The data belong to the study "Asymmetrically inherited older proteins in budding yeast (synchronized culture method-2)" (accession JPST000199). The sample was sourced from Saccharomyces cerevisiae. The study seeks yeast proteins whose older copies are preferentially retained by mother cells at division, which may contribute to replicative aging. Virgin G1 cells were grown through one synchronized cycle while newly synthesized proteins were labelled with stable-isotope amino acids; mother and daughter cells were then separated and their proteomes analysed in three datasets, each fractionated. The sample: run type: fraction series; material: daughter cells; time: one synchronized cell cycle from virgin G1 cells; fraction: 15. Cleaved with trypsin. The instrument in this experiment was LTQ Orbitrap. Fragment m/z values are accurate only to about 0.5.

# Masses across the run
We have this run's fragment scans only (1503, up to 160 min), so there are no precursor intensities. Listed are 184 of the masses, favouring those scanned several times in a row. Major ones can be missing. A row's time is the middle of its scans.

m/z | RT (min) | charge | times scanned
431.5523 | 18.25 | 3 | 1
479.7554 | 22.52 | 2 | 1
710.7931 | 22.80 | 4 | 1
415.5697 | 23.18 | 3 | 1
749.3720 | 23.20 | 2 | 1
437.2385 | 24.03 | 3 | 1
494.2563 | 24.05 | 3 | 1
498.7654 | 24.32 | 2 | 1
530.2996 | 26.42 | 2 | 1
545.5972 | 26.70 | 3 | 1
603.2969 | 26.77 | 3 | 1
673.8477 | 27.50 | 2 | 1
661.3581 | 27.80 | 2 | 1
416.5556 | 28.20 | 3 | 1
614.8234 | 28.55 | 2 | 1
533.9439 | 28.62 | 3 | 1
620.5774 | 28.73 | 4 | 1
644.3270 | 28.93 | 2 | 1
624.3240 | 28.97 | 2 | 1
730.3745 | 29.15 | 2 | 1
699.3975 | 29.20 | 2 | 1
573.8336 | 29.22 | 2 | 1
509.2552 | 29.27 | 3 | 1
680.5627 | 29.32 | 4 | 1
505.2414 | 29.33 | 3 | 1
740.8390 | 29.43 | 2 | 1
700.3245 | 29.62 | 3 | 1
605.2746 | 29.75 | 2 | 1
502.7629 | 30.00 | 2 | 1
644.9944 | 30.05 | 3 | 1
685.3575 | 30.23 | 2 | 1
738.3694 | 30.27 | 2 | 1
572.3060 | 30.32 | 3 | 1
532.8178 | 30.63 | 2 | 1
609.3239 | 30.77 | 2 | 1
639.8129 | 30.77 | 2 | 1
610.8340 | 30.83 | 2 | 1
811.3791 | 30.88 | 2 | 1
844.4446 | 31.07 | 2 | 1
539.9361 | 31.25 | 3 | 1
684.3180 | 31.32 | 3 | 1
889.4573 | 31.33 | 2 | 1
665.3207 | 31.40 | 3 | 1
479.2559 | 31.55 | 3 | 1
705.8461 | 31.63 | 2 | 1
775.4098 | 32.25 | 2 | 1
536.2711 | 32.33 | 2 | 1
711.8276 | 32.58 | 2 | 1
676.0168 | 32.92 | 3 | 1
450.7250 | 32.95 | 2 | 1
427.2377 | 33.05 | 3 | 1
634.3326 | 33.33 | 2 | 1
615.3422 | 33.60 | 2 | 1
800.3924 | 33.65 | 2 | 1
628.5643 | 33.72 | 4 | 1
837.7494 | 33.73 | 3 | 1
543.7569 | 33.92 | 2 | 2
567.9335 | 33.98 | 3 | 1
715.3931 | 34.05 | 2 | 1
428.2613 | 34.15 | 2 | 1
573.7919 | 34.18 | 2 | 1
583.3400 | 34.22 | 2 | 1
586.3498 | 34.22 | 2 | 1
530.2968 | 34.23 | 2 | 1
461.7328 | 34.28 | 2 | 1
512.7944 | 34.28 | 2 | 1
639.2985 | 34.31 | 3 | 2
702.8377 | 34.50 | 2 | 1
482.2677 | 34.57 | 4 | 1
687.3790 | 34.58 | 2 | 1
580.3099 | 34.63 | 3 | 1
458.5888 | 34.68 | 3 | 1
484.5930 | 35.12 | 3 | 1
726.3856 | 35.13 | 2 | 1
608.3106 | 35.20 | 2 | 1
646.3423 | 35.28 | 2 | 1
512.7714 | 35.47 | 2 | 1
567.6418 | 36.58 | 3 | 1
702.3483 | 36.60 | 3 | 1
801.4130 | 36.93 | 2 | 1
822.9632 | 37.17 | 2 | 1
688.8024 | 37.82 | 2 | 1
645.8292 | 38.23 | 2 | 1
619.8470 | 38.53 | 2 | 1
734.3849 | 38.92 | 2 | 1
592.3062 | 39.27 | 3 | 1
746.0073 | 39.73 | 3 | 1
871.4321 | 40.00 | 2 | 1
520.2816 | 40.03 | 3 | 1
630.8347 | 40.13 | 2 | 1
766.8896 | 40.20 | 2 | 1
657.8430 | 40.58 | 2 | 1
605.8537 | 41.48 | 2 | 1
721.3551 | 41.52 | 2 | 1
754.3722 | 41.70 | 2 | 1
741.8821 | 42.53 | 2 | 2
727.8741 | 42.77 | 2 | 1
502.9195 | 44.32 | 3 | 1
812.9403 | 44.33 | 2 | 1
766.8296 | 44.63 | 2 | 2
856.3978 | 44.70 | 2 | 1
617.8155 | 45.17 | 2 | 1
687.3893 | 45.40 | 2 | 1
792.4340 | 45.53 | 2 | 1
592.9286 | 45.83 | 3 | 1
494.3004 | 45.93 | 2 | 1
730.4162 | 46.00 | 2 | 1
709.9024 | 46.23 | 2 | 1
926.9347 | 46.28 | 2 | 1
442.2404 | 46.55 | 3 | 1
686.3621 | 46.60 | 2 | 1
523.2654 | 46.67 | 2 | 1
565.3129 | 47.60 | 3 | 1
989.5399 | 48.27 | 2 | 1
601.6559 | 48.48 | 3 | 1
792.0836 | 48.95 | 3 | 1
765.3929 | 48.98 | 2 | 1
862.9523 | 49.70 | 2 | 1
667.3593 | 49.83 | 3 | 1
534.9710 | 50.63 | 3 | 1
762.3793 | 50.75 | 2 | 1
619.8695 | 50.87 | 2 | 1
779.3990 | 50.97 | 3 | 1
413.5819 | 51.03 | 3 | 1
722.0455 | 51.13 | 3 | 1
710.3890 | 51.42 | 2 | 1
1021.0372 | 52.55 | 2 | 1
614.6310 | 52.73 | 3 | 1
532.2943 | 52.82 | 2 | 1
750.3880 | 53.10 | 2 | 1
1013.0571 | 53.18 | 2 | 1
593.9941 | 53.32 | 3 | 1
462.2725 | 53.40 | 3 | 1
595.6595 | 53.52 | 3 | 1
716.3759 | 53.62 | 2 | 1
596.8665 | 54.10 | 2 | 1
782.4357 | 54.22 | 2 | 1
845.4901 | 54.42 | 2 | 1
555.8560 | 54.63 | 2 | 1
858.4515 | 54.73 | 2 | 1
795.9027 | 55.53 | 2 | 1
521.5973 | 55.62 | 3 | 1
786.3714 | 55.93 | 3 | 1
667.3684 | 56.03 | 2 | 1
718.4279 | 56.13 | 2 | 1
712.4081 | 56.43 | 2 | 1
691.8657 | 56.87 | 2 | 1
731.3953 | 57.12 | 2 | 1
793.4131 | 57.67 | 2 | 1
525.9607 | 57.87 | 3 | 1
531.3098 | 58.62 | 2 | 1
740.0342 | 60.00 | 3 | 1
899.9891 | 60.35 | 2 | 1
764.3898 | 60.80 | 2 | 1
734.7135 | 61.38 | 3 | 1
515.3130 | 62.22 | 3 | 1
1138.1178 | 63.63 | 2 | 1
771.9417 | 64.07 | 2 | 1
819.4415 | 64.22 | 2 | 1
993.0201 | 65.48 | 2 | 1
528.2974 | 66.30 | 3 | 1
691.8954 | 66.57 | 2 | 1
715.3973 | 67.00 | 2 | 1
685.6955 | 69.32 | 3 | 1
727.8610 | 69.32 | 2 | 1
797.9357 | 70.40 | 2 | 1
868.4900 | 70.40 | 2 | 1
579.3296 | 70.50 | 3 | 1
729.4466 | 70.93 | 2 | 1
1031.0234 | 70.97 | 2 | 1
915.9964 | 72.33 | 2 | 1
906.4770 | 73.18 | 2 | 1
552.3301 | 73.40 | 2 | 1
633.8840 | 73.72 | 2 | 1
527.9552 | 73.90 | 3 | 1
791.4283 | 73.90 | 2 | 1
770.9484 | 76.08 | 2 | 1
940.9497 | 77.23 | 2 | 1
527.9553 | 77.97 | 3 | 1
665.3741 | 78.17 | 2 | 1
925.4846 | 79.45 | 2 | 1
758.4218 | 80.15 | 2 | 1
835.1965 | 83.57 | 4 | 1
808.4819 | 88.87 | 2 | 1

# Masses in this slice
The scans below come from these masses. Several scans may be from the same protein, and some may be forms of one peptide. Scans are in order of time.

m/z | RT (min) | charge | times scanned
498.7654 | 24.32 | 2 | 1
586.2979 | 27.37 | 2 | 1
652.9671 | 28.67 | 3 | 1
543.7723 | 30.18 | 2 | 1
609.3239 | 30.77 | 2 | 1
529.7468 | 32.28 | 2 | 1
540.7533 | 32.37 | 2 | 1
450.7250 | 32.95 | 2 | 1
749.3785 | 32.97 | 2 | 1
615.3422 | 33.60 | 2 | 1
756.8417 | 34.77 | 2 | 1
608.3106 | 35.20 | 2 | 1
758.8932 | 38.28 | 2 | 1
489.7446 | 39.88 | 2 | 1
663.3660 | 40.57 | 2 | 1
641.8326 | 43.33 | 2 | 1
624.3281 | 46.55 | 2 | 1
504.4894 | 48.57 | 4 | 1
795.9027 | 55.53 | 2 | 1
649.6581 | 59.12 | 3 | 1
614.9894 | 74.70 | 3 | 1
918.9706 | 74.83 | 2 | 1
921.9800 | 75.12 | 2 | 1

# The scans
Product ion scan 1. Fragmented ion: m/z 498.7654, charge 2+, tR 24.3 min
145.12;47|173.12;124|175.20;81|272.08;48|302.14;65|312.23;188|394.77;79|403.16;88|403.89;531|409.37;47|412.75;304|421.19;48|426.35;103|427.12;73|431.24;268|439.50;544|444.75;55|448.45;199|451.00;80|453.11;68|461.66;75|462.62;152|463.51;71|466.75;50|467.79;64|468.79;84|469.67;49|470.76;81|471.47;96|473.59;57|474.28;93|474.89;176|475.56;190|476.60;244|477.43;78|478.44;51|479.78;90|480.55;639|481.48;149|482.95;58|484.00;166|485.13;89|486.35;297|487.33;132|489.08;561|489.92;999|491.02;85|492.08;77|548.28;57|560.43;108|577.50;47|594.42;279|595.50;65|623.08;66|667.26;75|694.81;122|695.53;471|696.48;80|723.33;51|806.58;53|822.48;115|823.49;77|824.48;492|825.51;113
Fragment ions:
| m/z | ion |
|---|---|
| 145.12 | a2 |
| 173.12 | b2 |
| 302.14 | b3 |
| 403.16 | b4 |
| 403.89 | y6-H2O^2 |
| 412.75 | y6^2 |
| 431.24 | y3 |
| 448.45 | y7^2 |
| 489.92 | parent-H2O^2 |
| 548.28 | b5-H2O |
| 594.42 | y4 |
| 595.50 | y4 13C |
| 695.53 | y5 |
| 696.48 | y5 13C |
| 824.48 | y6 |
| 825.51 | y6 13C |
Possible identities:
* TAETYLHR[Label:13C(6)], probability 99%
Protein: ATP-dependent RNA helicase DHH1 (DHH1, P39517)

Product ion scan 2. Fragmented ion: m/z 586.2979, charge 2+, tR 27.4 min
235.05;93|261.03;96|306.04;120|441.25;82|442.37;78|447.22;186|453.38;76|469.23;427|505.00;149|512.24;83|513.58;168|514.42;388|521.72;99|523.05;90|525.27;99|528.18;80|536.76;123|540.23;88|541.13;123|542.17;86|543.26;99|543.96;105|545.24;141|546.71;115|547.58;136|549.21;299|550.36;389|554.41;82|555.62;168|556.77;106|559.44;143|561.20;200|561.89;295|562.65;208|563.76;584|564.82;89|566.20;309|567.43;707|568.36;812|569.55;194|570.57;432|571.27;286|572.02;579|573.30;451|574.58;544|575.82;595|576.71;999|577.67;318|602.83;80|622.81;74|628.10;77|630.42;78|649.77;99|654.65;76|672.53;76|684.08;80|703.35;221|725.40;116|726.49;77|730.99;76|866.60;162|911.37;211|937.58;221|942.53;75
Fragment ions:
| m/z | ion |
|---|---|
| 235.05 | b2 |
| 306.04 | b3 |
| 441.25 | a4 |
| 453.38 | y4 |
| 469.23 | b4 |
| 505.00 | y9^2 |
| 703.35 | y6 |
| 866.60 | y7 |
| 937.58 | y8 |
Possible identities:
* YAAYLHGENK[Label:13C(6)], probability 95%
Protein: Nuclear polyadenylated RNA-binding protein 3 (NAB3, P38996)

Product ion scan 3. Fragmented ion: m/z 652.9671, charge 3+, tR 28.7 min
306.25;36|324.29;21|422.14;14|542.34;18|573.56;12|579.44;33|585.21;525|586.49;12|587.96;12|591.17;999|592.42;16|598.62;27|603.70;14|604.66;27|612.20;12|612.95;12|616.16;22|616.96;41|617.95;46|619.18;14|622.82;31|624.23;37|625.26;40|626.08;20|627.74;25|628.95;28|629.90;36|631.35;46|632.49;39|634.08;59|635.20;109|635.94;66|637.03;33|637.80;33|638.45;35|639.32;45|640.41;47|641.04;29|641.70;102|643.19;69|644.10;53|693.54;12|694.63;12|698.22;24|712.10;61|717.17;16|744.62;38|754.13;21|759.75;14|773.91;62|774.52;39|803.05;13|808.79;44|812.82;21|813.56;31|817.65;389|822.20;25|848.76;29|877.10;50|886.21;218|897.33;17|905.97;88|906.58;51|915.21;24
Fragment ions:
| m/z | ion |
|---|---|
| 324.29 | b3 |
| 585.21 | y14-H2O^3 |
| 591.17 | y14^3 |
| 635.20 | b11-NH3^2 |
| 773.91 | y12^2 |
| 817.65 | y13^2 |
| 886.21 | y14^2 or y7-NH3 |
| 905.97 | b15^2 |
Possible identities:
* SVHSNERPFAC[Carbamidomethyl]HIC[Carbamidomethyl]DK, probability 99%
Protein: Zinc finger protein MSN2 (MSN2, P33748)

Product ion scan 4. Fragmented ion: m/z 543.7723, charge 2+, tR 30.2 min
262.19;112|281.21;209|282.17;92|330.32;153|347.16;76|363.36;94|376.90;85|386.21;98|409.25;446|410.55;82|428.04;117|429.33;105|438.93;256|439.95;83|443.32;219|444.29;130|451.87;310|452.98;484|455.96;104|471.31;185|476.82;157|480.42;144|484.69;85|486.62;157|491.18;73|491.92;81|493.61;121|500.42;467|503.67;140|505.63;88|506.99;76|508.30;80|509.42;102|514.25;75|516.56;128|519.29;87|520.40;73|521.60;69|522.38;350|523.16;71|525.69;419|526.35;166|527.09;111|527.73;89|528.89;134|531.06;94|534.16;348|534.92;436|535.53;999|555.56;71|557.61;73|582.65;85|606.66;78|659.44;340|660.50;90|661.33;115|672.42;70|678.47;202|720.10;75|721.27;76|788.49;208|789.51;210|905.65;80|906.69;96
Fragment ions:
| m/z | ion |
|---|---|
| 262.19 | y2 |
| 281.21 | b3-H2O |
| 330.32 | y5^2 |
| 409.25 | y3 |
| 451.87 | y7^2 |
| 500.42 | y8^2 |
| 522.38 | y4 |
| 534.92 | parent-H2O^2 |
| 659.44 | y5 |
| 660.50 | y5 13C |
| 661.33 | b6-NH3 |
| 678.47 | b6 |
| 788.49 | y6 |
Possible identities:
* SPNEHIFSR, probability 99%
Protein: Protein kinase C-like 1 (PKC1, P24583)

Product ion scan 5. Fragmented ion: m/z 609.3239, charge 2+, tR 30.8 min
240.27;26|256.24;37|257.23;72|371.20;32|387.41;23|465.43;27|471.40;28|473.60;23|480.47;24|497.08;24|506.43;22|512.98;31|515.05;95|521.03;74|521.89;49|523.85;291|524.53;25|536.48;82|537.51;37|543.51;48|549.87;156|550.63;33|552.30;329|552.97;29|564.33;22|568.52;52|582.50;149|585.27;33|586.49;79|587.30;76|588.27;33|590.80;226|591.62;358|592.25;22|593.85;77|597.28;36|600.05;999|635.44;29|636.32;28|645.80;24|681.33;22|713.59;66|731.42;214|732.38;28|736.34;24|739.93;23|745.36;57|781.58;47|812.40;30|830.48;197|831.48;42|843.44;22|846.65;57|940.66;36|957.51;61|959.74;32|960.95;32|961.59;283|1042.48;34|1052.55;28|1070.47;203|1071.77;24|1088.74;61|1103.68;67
Fragment ions: none
Possible identities: no peptide assigned

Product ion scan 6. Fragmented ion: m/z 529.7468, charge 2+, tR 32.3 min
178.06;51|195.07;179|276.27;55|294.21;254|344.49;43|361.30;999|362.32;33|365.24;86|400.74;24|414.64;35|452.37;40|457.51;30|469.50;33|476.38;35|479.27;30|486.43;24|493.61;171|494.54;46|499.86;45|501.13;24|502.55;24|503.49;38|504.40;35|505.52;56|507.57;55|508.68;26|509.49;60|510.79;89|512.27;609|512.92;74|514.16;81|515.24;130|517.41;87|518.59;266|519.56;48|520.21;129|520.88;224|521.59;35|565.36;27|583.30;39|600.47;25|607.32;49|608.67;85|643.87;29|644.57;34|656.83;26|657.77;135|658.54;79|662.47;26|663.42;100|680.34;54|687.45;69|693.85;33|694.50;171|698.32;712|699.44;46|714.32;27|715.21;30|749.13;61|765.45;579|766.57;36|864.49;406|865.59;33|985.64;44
Fragment ions:
| m/z | ion |
|---|---|
| 195.07 | b2 |
| 276.27 | b3-H2O |
| 294.21 | b3 |
| 361.30 | y2 |
| 362.32 | y2 13C |
| 365.24 | b4 |
| 452.37 | b5 |
| 476.38 | y3 |
| 520.88 | parent-H2O^2 |
| 565.36 | b6-H2O |
| 583.30 | b6 |
| 607.32 | y4 |
| 680.34 | b7-H2O |
| 694.50 | y5 |
| 698.32 | b7 |
| 699.44 | b7 13C |
| 765.45 | y6 |
| 766.57 | y6 13C |
| 864.49 | y7 |
| 865.59 | y7 13C |
Possible identities:
* GHVASMDWR, probability 99%
Protein: U3 small nucleolar RNA-associated protein 7 (UTP7, P40055)

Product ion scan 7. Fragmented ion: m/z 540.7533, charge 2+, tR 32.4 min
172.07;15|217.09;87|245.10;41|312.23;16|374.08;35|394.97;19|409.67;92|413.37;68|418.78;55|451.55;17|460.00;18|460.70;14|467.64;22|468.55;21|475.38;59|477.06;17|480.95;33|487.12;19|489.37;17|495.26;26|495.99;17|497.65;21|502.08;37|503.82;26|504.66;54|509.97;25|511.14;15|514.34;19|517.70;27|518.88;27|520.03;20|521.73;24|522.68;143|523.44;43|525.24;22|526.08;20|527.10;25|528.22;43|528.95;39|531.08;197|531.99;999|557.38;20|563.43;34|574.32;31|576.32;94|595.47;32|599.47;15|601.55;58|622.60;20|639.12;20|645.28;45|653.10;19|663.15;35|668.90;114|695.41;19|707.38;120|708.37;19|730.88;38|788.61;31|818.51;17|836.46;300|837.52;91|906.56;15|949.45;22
Fragment ions:
| m/z | ion |
|---|---|
| 217.09 | a2 |
| 245.10 | b2 |
| 374.08 | b3 |
| 409.67 | y6-H2O^2 |
| 413.37 | y3 |
| 418.78 | y6^2 |
| 475.38 | y7^2 |
| 531.99 | parent-H2O^2 |
| 576.32 | y4 |
| 707.38 | y5 |
| 708.37 | y5 13C |
| 836.46 | y6 |
| 837.52 | y6 13C |
| 949.45 | y7 |
Possible identities:
* MIEMYTHR, probability 99%
Protein: Protein DML1 (DML1, Q03652)

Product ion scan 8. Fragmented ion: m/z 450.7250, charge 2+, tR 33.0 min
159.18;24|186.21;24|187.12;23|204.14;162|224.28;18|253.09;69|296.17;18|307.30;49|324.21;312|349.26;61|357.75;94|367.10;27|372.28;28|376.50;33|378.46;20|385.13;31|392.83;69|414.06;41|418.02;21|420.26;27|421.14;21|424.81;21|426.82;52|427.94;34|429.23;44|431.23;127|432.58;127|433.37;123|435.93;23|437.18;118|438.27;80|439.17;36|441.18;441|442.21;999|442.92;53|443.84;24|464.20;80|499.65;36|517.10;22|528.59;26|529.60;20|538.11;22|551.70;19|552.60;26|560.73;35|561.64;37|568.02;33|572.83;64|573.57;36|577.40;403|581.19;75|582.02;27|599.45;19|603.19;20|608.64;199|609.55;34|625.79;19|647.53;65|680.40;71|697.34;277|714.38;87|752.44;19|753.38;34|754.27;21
Fragment ions:
| m/z | ion |
|---|---|
| 204.14 | y2 |
| 296.17 | a2 |
| 324.21 | b2 |
| 357.75 | y6^2 |
| 437.18 | b3 |
| 442.21 | parent-H2O^2 |
| 464.20 | y4 |
| 577.40 | y5 |
| 697.34 | b5 |
| 714.38 | y6 |
Possible identities:
* WHIMEGK, probability 99%
Protein: Golgi to ER traffic protein 1 (GET1, P53192)

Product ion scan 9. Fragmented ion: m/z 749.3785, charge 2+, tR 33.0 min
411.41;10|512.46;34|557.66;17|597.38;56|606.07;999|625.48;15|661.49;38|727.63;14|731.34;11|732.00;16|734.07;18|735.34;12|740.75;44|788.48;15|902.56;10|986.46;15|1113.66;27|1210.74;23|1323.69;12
Fragment ions:
| m/z | ion |
|---|---|
| 411.41 | y3 |
| 512.46 | y4 |
| 606.07 | y10^2 |
| 625.48 | y5 |
| 661.49 | y11-H2O^2 |
| 1113.66 | y9 |
| 1210.74 | y10 |
| 1323.69 | b12 |
Possible identities:
* TGEPPNNYITHVR, probability 99%
Protein: Exocyst complex component SEC3 (SEC3, P33332)

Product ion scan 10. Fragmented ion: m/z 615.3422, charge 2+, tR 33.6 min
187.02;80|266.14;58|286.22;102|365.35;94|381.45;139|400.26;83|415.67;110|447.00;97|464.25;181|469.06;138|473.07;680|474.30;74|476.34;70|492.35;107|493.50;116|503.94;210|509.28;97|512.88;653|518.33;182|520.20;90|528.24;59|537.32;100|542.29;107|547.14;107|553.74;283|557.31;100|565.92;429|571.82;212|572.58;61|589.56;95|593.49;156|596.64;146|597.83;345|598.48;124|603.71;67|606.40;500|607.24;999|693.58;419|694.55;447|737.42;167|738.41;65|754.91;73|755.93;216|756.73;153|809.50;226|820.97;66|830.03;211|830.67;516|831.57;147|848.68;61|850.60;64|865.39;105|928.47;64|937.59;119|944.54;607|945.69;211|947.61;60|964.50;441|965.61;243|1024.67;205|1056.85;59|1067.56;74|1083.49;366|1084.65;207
Fragment ions:
| m/z | ion |
|---|---|
| 266.14 | y2 |
| 286.22 | b2 |
| 365.35 | y3 |
| 400.26 | b3 |
| 473.07 | y8^2 |
| 476.34 | y4-NH3 |
| 493.50 | y4 |
| 509.28 | a4 |
| 520.20 | b4-NH3 |
| 537.32 | b4 |
| 565.92 | y9^2 |
| 606.40 | parent-H2O^2 |
| 607.24 | parent-NH3^2 |
| 693.58 | y6 |
| 737.42 | b6 |
| 738.41 | b6 13C |
| 830.67 | y7 |
| 831.57 | y7 13C |
| 865.39 | b7 |
| 944.54 | y8 |
| 945.69 | y8 13C |
| 947.61 | b8-NH3 |
| 964.50 | b8 |
| 965.61 | b8 13C |
Possible identities:
* VWNHAEQVLK[Label:13C(6)], probability 99%
Protein: Threonine--tRNA ligase, mitochondrial (MST1, P07236)

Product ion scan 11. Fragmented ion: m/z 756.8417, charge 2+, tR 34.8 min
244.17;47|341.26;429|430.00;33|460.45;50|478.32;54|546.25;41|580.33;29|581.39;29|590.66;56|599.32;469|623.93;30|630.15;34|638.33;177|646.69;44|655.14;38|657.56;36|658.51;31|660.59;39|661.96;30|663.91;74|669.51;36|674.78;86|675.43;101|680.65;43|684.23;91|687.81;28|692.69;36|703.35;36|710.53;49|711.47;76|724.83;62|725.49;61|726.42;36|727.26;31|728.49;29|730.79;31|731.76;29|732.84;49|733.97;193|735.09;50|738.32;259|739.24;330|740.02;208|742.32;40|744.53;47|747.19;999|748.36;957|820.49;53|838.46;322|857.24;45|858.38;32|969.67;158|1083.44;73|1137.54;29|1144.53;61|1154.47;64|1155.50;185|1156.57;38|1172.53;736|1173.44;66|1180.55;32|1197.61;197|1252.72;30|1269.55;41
Fragment ions:
| m/z | ion |
|---|---|
| 244.17 | y2 |
| 341.26 | y3 |
| 478.32 | y4 |
| 599.32 | y10^2 |
| 638.33 | y5 |
| 663.91 | y11^2 |
| 674.78 | b11-H2O^2 |
| 675.43 | b5 |
| 684.23 | b11^2 |
| 820.49 | y7-H2O |
| 838.46 | y7 |
| 969.67 | y8 |
| 1083.44 | y9 |
| 1144.53 | a9 |
| 1154.47 | b9-H2O |
| 1155.50 | b9-NH3 |
| 1156.57 | b9-NH3 13C |
| 1172.53 | b9 |
| 1173.44 | b9 13C |
| 1180.55 | y10-NH3 |
| 1197.61 | y10 |
| 1269.55 | b10 |
Possible identities:
* WENNMSIC[Carbamidomethyl]HPPK, probability 99%
Protein: DNA topoisomerase 2 (TOP2, P06786)

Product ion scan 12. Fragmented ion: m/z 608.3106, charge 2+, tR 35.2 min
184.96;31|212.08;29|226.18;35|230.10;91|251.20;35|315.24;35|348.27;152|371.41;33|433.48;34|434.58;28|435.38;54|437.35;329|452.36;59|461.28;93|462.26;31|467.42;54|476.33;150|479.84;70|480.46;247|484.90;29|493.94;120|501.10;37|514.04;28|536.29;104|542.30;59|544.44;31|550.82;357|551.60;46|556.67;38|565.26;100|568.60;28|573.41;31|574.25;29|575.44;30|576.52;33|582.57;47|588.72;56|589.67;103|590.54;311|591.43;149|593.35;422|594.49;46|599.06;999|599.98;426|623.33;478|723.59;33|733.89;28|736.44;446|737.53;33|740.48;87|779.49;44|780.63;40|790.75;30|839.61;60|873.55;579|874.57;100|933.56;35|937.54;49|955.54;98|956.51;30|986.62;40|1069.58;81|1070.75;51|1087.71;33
Fragment ions:
| m/z | ion |
|---|---|
| 212.08 | b2-H2O |
| 230.10 | b2 |
| 315.24 | a3 |
| 437.35 | y7^2 |
| 452.36 | a4 |
| 476.33 | y4 |
| 480.46 | b4 |
| 493.94 | y8^2 |
| 550.82 | y9^2 |
| 575.44 | b5-H2O |
| 593.35 | b5 |
| 594.49 | b5 13C |
| 599.06 | parent-H2O^2 |
| 623.33 | y5 |
| 736.44 | y6 |
| 737.53 | y6 13C |
| 740.48 | b6 |
| 873.55 | y7 |
| 874.57 | y7 13C |
| 937.54 | b8-H2O |
| 955.54 | b8 |
| 956.51 | b8 13C |
| 986.62 | y8 |
| 1069.58 | b9 |
| 1070.75 | b9 13C |
Possible identities:
* DNIHIFSQNK, probability 99%
Protein: Ribonuclease Z (TRZ1, P36159)

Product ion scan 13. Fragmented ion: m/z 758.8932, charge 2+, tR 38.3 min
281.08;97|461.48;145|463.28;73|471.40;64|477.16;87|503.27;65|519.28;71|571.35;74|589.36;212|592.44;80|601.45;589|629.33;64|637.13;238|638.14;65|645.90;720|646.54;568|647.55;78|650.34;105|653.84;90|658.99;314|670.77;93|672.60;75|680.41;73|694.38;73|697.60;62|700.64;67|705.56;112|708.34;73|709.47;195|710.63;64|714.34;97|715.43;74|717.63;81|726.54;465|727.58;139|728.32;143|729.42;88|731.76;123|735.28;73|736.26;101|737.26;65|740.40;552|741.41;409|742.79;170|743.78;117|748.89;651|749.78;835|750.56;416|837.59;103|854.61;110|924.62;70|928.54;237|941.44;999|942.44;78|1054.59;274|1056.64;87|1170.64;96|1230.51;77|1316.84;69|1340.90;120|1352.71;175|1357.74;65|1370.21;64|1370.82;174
Fragment ions:
| m/z | ion |
|---|---|
| 461.48 | y4 |
| 463.28 | b4 |
| 471.40 | y8^2 |
| 571.35 | y5-H2O |
| 589.36 | y5 |
| 592.44 | y10-H2O^2 |
| 601.45 | y10^2 |
| 629.33 | b11^2 |
| 658.99 | y11^2 |
| 708.34 | y6-H2O |
| 709.47 | y12^2 or y6-NH3 |
| 726.54 | y6 |
| 727.58 | y6 13C |
| 749.78 | parent-H2O^2 |
| 837.59 | y7-NH3 |
| 854.61 | y7 |
| 924.62 | y8-NH3 |
| 928.54 | b8 |
| 941.44 | y8 |
| 942.44 | y8 13C |
| 1054.59 | y9 |
| 1056.64 | b9 |
| 1170.64 | b10 |
| 1316.84 | y11 |
| 1352.71 | b12-H2O |
| 1370.82 | b12 |
Possible identities:
* VTDFLSQHQNSIK, probability 99%
Protein: Ribosome assembly protein 1 (RIA1, P53893)

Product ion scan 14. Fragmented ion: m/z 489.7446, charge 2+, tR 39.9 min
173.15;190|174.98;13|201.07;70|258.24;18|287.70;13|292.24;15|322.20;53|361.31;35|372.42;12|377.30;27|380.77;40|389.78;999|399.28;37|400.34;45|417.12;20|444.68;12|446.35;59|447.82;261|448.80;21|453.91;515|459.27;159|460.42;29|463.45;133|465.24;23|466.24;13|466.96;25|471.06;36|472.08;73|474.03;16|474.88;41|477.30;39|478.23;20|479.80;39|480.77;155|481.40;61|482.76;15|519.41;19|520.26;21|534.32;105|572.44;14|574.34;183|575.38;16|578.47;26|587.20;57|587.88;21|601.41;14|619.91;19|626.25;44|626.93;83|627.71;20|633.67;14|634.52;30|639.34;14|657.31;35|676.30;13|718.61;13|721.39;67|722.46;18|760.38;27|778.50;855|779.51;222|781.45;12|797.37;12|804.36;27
Fragment ions:
| m/z | ion |
|---|---|
| 173.15 | a2 |
| 201.07 | b2 |
| 322.20 | y2 |
| 361.31 | y5^2 |
| 389.78 | y6^2 |
| 446.35 | y7^2 |
| 459.27 | y3 |
| 460.42 | y3 13C |
| 480.77 | parent-H2O^2 |
| 520.26 | b5 |
| 574.34 | y4 |
| 575.38 | y4 13C |
| 657.31 | b6 |
| 721.39 | y5 |
| 722.46 | y5 13C |
| 760.38 | y6-H2O |
| 778.50 | y6 |
| 779.51 | y6 13C |
| 804.36 | b7 |
Possible identities:
* SIGFDHFR, probability 99%
Protein: CCR4-associated factor 16 (CAF16, P43569)

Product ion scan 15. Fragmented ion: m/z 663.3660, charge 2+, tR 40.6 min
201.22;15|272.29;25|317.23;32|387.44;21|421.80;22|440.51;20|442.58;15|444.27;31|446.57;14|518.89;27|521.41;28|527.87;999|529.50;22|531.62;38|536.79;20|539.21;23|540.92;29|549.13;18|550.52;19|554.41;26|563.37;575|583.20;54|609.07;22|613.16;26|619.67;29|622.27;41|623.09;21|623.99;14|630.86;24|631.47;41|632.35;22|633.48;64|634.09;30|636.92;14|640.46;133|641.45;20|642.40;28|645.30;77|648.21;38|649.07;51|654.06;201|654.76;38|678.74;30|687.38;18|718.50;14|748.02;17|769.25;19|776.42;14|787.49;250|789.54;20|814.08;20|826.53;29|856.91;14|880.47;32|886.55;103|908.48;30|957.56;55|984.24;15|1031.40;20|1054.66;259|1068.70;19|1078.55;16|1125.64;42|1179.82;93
Fragment ions:
| m/z | ion |
|---|---|
| 201.22 | b2 |
| 272.29 | b3 |
| 317.23 | y3 |
| 521.41 | b6-H2O |
| 527.87 | y10^2 |
| 563.37 | y11^2 |
| 640.46 | y6 |
| 641.45 | y6 13C |
| 654.06 | parent-H2O^2 |
| 787.49 | y7 |
| 880.47 | b9 |
| 886.55 | y8 |
| 957.56 | y9 |
| 1054.66 | y10 |
| 1125.64 | y11 |
| 1179.82 | b12 |
Possible identities:
* SIAPAVFGHEAVK, probability 99%
Protein: DNA replication licensing factor MCM6 (MCM6, P53091)

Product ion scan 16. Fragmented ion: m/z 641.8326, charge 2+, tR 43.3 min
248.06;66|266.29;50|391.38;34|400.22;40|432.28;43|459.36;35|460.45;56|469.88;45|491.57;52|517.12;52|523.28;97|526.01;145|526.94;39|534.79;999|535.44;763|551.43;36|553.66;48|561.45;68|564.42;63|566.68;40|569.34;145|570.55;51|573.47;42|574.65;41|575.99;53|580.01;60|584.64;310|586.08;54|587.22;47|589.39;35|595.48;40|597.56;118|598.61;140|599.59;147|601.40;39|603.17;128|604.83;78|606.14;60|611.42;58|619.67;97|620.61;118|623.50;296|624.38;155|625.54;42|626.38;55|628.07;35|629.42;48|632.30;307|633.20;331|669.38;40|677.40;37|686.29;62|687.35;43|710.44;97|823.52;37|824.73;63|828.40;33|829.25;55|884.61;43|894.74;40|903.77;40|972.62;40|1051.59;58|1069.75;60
Fragment ions:
| m/z | ion |
|---|---|
| 460.45 | y4 |
| 526.01 | y9-H2O^2 |
| 534.79 | y9^2 |
| 573.47 | b5 |
| 584.64 | y10^2 |
| 597.56 | y5 |
| 633.20 | parent-H2O^2 |
| 669.38 | b6-NH3 |
| 686.29 | b6 |
| 710.44 | y6 |
| 823.52 | b7 |
| 1051.59 | y9-NH3 |
Possible identities:
* DVPNFIHSTPR, probability 95%
Protein: Chaotic nuclear migration protein 67 (CNM67, P53865)

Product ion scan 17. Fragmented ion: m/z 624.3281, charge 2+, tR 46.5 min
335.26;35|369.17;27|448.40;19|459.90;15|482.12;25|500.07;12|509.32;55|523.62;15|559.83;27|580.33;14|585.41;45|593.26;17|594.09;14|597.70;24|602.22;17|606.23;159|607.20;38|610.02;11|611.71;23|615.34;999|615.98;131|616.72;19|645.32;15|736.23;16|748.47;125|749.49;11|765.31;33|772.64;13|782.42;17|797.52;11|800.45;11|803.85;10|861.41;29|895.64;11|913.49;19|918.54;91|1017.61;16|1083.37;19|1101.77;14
Fragment ions:
| m/z | ion |
|---|---|
| 335.26 | y3 |
| 369.17 | b4-H2O |
| 509.32 | y9^2 |
| 559.83 | y10^2 |
| 585.41 | y5 |
| 615.34 | parent-H2O^2 |
| 748.47 | y6 |
| 749.49 | y6 13C |
| 861.41 | y7 |
| 918.54 | y8 |
Possible identities:
* ETVGLYHLGMK, probability 99%
Protein: Uncharacterized mitochondrial membrane protein FMP10 (FMP10, P40098)

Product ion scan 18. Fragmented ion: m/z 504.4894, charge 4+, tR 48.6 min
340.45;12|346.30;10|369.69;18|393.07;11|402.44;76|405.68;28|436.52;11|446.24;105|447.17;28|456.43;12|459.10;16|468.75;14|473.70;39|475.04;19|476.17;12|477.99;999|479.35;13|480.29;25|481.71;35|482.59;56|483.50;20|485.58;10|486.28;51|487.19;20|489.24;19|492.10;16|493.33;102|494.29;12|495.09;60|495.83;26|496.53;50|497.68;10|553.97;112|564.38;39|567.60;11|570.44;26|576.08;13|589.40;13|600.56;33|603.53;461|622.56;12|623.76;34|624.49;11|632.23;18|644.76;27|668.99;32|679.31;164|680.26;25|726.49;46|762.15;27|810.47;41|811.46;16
Fragment ions:
| m/z | ion |
|---|---|
| 446.24 | b13^3 or y7-H2O^2 |
| 493.33 | y3 |
| 494.29 | y3 13C |
| 553.97 | b11^2 |
| 564.38 | y4 |
| 603.53 | b12^2 |
| 668.99 | b13^2 |
| 679.31 | y5 |
| 680.26 | y5 13C |
| 762.15 | b15^2 |
| 810.47 | y6 |
| 811.46 | y6 13C |
Possible identities:
* DHIAAGGKPVC[Carbamidomethyl]VMDAWC[Carbamidomethyl]K, probability 99%
Protein: C-22 sterol desaturase ERG5 (ERG5, P54781)

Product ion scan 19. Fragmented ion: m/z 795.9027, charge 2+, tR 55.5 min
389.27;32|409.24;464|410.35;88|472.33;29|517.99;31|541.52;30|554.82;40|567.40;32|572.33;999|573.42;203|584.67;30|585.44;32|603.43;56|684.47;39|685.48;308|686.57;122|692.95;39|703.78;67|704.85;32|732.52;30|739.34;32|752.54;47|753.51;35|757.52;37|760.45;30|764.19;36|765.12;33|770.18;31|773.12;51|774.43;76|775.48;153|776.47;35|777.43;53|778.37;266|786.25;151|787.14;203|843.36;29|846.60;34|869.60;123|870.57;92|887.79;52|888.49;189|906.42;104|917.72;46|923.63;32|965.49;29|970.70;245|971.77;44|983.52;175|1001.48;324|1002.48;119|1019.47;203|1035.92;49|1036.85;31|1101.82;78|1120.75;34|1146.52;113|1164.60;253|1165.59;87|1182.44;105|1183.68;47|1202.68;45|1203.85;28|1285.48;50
Fragment ions:
| m/z | ion |
|---|---|
| 389.27 | b4 |
| 409.24 | y3 |
| 410.35 | y3 13C |
| 472.33 | b5-H2O |
| 572.33 | y4 |
| 573.42 | y4 13C |
| 603.43 | b6-H2O |
| 685.48 | y5 |
| 686.57 | y5 13C |
| 775.48 | b8-H2O |
| 776.47 | b8-H2O 13C |
| 787.14 | parent-H2O^2 |
| 869.60 | y7 |
| 888.49 | b9-H2O |
| 906.42 | b9 |
| 970.70 | y8 |
| 971.77 | y8 13C |
| 1001.48 | b10-H2O |
| 1002.48 | b10-H2O 13C |
| 1019.47 | b10 |
| 1164.60 | b11-H2O |
| 1165.59 | b11-H2O 13C |
| 1182.44 | b11 |
| 1202.68 | y10 |
| 1203.85 | y10 13C |
Possible identities:
* TGTETMTALLYPHR, probability 99%
Protein: Lon protease homolog, mitochondrial (PIM1, P36775)

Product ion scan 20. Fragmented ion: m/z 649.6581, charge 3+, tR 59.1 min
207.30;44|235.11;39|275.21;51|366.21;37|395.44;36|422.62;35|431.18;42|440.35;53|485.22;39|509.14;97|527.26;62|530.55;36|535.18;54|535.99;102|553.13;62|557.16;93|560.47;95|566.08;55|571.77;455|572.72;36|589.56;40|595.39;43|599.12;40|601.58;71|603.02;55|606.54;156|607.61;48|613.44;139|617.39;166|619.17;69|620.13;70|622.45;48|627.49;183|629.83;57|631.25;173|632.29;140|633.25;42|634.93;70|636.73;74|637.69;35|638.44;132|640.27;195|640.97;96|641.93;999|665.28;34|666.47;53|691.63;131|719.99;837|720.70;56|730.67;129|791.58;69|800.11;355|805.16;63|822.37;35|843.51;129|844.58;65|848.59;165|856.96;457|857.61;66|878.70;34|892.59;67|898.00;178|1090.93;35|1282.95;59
Fragment ions:
| m/z | ion |
|---|---|
| 207.30 | a2 |
| 235.11 | b2 |
| 509.14 | b4 |
| 535.99 | y9^2 |
| 571.77 | y15^3 |
| 617.39 | y5 |
| 641.93 | y11^2 |
| 665.28 | b6 |
| 691.63 | y12^2 |
| 719.99 | y13^2 |
| 730.67 | y6 |
| 800.11 | y14^2 |
| 843.51 | y7 |
| 844.58 | y7 13C |
| 856.96 | y15^2 |
| 892.59 | y16^2 |
Possible identities:
* YANC[Carbamidomethyl]GVPDQVIISHAFR, probability 99%
Protein: tRNA (32-2'-O)-methyltransferase regulator TRM732 (TRM732, Q03496)

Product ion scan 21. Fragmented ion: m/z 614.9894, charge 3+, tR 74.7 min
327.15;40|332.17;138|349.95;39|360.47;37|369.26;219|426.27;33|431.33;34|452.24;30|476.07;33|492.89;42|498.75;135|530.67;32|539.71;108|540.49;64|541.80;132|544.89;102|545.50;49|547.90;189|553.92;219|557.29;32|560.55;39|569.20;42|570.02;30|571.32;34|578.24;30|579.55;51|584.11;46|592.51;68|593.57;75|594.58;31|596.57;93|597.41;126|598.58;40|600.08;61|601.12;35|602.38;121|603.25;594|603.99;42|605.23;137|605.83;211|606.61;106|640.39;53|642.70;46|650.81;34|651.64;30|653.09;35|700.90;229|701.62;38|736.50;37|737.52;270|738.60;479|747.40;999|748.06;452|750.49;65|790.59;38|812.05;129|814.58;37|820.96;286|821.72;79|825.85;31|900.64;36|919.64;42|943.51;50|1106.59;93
Fragment ions:
| m/z | ion |
|---|---|
| 332.17 | b3-H2O |
| 369.26 | y7^2 |
| 452.24 | y4 |
| 498.75 | y13^3 |
| 544.89 | b9-H2O^2 |
| 547.90 | y14^3 |
| 553.92 | b9^2 |
| 602.38 | b10^2 |
| 640.39 | y6 |
| 653.09 | b11^2 |
| 737.52 | y7 |
| 738.60 | y13-H2O^2 |
| 747.40 | y13^2 |
| 812.05 | y14-H2O^2 |
| 820.96 | y14^2 |
| 900.64 | y8 |
| 943.51 | b8 |
| 1106.59 | b9 |
Possible identities:
* DSFPIFHVYPTSSLAR[Label:13C(6)], probability 99%
Protein: Protein SDS23 (SDS23, P53172)

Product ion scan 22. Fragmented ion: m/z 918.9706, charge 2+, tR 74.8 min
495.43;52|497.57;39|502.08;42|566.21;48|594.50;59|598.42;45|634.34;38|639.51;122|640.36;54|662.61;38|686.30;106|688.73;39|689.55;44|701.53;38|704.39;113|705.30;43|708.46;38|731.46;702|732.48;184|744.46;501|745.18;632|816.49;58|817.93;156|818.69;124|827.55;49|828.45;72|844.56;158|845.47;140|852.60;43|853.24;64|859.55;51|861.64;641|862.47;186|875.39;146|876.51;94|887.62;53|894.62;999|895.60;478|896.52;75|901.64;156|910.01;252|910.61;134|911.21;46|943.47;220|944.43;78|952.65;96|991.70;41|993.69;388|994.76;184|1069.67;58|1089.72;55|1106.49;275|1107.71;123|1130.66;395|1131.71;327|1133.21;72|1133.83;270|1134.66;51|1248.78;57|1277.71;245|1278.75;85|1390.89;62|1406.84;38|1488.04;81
Relative to scan 21, this peptide measures about 6.02 Da lighter. Recurring here: scan 21's b8 and b9. Moved by the same mass, divided by the ion's charge: scan 21's y6 to 634.34, y7 to 731.46, y8 to 894.62, y13^2 to 744.46, y14^2 to 817.93.
Fragment ions:
| m/z | ion |
|---|---|
| 497.57 | y9^2 |
| 634.34 | y6 |
| 639.51 | y11^2 |
| 689.55 | b6-H2O |
| 731.46 | y7 |
| 732.48 | y7 13C |
| 744.46 | y13^2 |
| 816.49 | a7 |
| 817.93 | y14^2 |
| 844.56 | b7 |
| 861.64 | y15^2 |
| 894.62 | y8 |
| 895.60 | y8 13C |
| 910.01 | parent-H2O^2 |
| 943.47 | b8 |
| 944.43 | b8 13C |
| 993.69 | y9 |
| 994.76 | y9 13C |
| 1106.49 | b9 |
| 1130.66 | y10 |
| 1131.71 | y10 13C |
| 1277.71 | y11 |
| 1278.75 | y11 13C |
| 1390.89 | y12 |
| 1488.04 | y13 |
Possible identities:
* DSFPIFHVYPTSSLAR, probability 99%
Protein: Protein SDS23 (SDS23, P53172)

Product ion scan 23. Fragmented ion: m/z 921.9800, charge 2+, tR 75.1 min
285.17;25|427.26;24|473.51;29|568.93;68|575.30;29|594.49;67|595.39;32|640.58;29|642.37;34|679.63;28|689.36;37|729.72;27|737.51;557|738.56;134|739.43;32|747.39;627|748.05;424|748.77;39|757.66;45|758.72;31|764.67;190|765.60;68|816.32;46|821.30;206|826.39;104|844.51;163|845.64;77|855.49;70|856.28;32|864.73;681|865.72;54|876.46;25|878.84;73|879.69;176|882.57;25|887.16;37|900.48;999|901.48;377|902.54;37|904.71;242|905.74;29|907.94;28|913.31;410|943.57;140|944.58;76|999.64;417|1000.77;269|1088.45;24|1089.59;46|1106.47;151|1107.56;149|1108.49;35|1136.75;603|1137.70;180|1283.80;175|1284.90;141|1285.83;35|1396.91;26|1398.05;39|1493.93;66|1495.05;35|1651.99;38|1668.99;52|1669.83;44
Same neutral mass as scan 21, in a different charge state and at about the same time. Recurring here: scan 21's b8, b9, y6, y7, y8, y13^2 and y14^2.
Fragment ions:
| m/z | ion |
|---|---|
| 568.93 | y10^2 |
| 640.58 | y6 |
| 642.37 | y11^2 |
| 689.36 | b6-H2O |
| 737.51 | y7 |
| 738.56 | y7 13C |
| 747.39 | y13^2 |
| 821.30 | y14^2 |
| 826.39 | b7-H2O |
| 844.51 | b7 |
| 845.64 | b7 13C |
| 864.73 | y15^2 |
| 882.57 | y8-H2O |
| 900.48 | y8 |
| 901.48 | y8 13C |
| 913.31 | parent-H2O^2 |
| 943.57 | b8 |
| 944.58 | b8 13C |
| 999.64 | y9 |
| 1000.77 | y9 13C |
| 1089.59 | b9-NH3 |
| 1106.47 | b9 |
| 1136.75 | y10 |
| 1137.70 | y10 13C |
| 1283.80 | y11 |
| 1284.90 | y11 13C |
| 1396.91 | y12 |
| 1493.93 | y13 |
| 1495.05 | y13 13C |
Possible identities:
* DSFPIFHVYPTSSLAR[Label:13C(6)], probability 99%
Protein: Protein SDS23 (SDS23, P53172)

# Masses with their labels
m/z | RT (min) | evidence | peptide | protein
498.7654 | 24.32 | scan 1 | TAETYLHR[Label:13C(6)] | DHH1
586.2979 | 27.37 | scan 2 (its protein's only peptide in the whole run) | YAAYLHGENK[Label:13C(6)] | NAB3 (rests on one peptide)
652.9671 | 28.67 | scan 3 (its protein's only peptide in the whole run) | SVHSNERPFAC[Carbamidomethyl]HIC[Carbamidomethyl]DK | MSN2 (rests on one peptide)
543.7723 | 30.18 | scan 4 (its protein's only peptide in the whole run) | SPNEHIFSR | PKC1 (rests on one peptide)
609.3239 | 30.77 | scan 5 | unlabelled | -
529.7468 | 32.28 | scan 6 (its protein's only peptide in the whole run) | GHVASMDWR | UTP7 (rests on one peptide)
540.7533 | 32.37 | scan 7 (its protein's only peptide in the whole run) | MIEMYTHR | DML1 (rests on one peptide)
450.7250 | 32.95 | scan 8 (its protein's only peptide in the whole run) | WHIMEGK | GET1 (rests on one peptide)
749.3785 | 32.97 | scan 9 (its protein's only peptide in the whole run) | TGEPPNNYITHVR | SEC3 (rests on one peptide)
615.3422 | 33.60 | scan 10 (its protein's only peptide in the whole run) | VWNHAEQVLK[Label:13C(6)] | MST1 (rests on one peptide)
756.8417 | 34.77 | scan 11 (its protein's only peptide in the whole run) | WENNMSIC[Carbamidomethyl]HPPK | TOP2 (rests on one peptide)
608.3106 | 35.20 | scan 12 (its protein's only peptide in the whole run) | DNIHIFSQNK | TRZ1 (rests on one peptide)
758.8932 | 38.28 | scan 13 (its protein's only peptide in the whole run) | VTDFLSQHQNSIK | RIA1 (rests on one peptide)
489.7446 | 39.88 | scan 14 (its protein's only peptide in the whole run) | SIGFDHFR | CAF16 (rests on one peptide)
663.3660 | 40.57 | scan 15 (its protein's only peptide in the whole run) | SIAPAVFGHEAVK | MCM6 (rests on one peptide)
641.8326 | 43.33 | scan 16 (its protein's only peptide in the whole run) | DVPNFIHSTPR | CNM67 (rests on one peptide)
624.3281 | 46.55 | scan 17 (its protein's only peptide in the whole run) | ETVGLYHLGMK | FMP10 (rests on one peptide)
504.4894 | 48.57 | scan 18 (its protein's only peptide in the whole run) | DHIAAGGKPVC[Carbamidomethyl]VMDAWC[Carbamidomethyl]K | ERG5 (rests on one peptide)
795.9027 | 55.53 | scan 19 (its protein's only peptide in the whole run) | TGTETMTALLYPHR | PIM1 (rests on one peptide)
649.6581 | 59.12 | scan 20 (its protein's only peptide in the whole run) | YANC[Carbamidomethyl]GVPDQVIISHAFR | TRM732 (rests on one peptide)
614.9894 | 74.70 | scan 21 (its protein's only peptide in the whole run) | DSFPIFHVYPTSSLAR[Label:13C(6)] | SDS23 (rests on one peptide)
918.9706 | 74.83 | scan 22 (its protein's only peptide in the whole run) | DSFPIFHVYPTSSLAR | SDS23 (rests on one peptide)
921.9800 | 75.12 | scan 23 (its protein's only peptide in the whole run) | DSFPIFHVYPTSSLAR[Label:13C(6)] | SDS23 (rests on one peptide)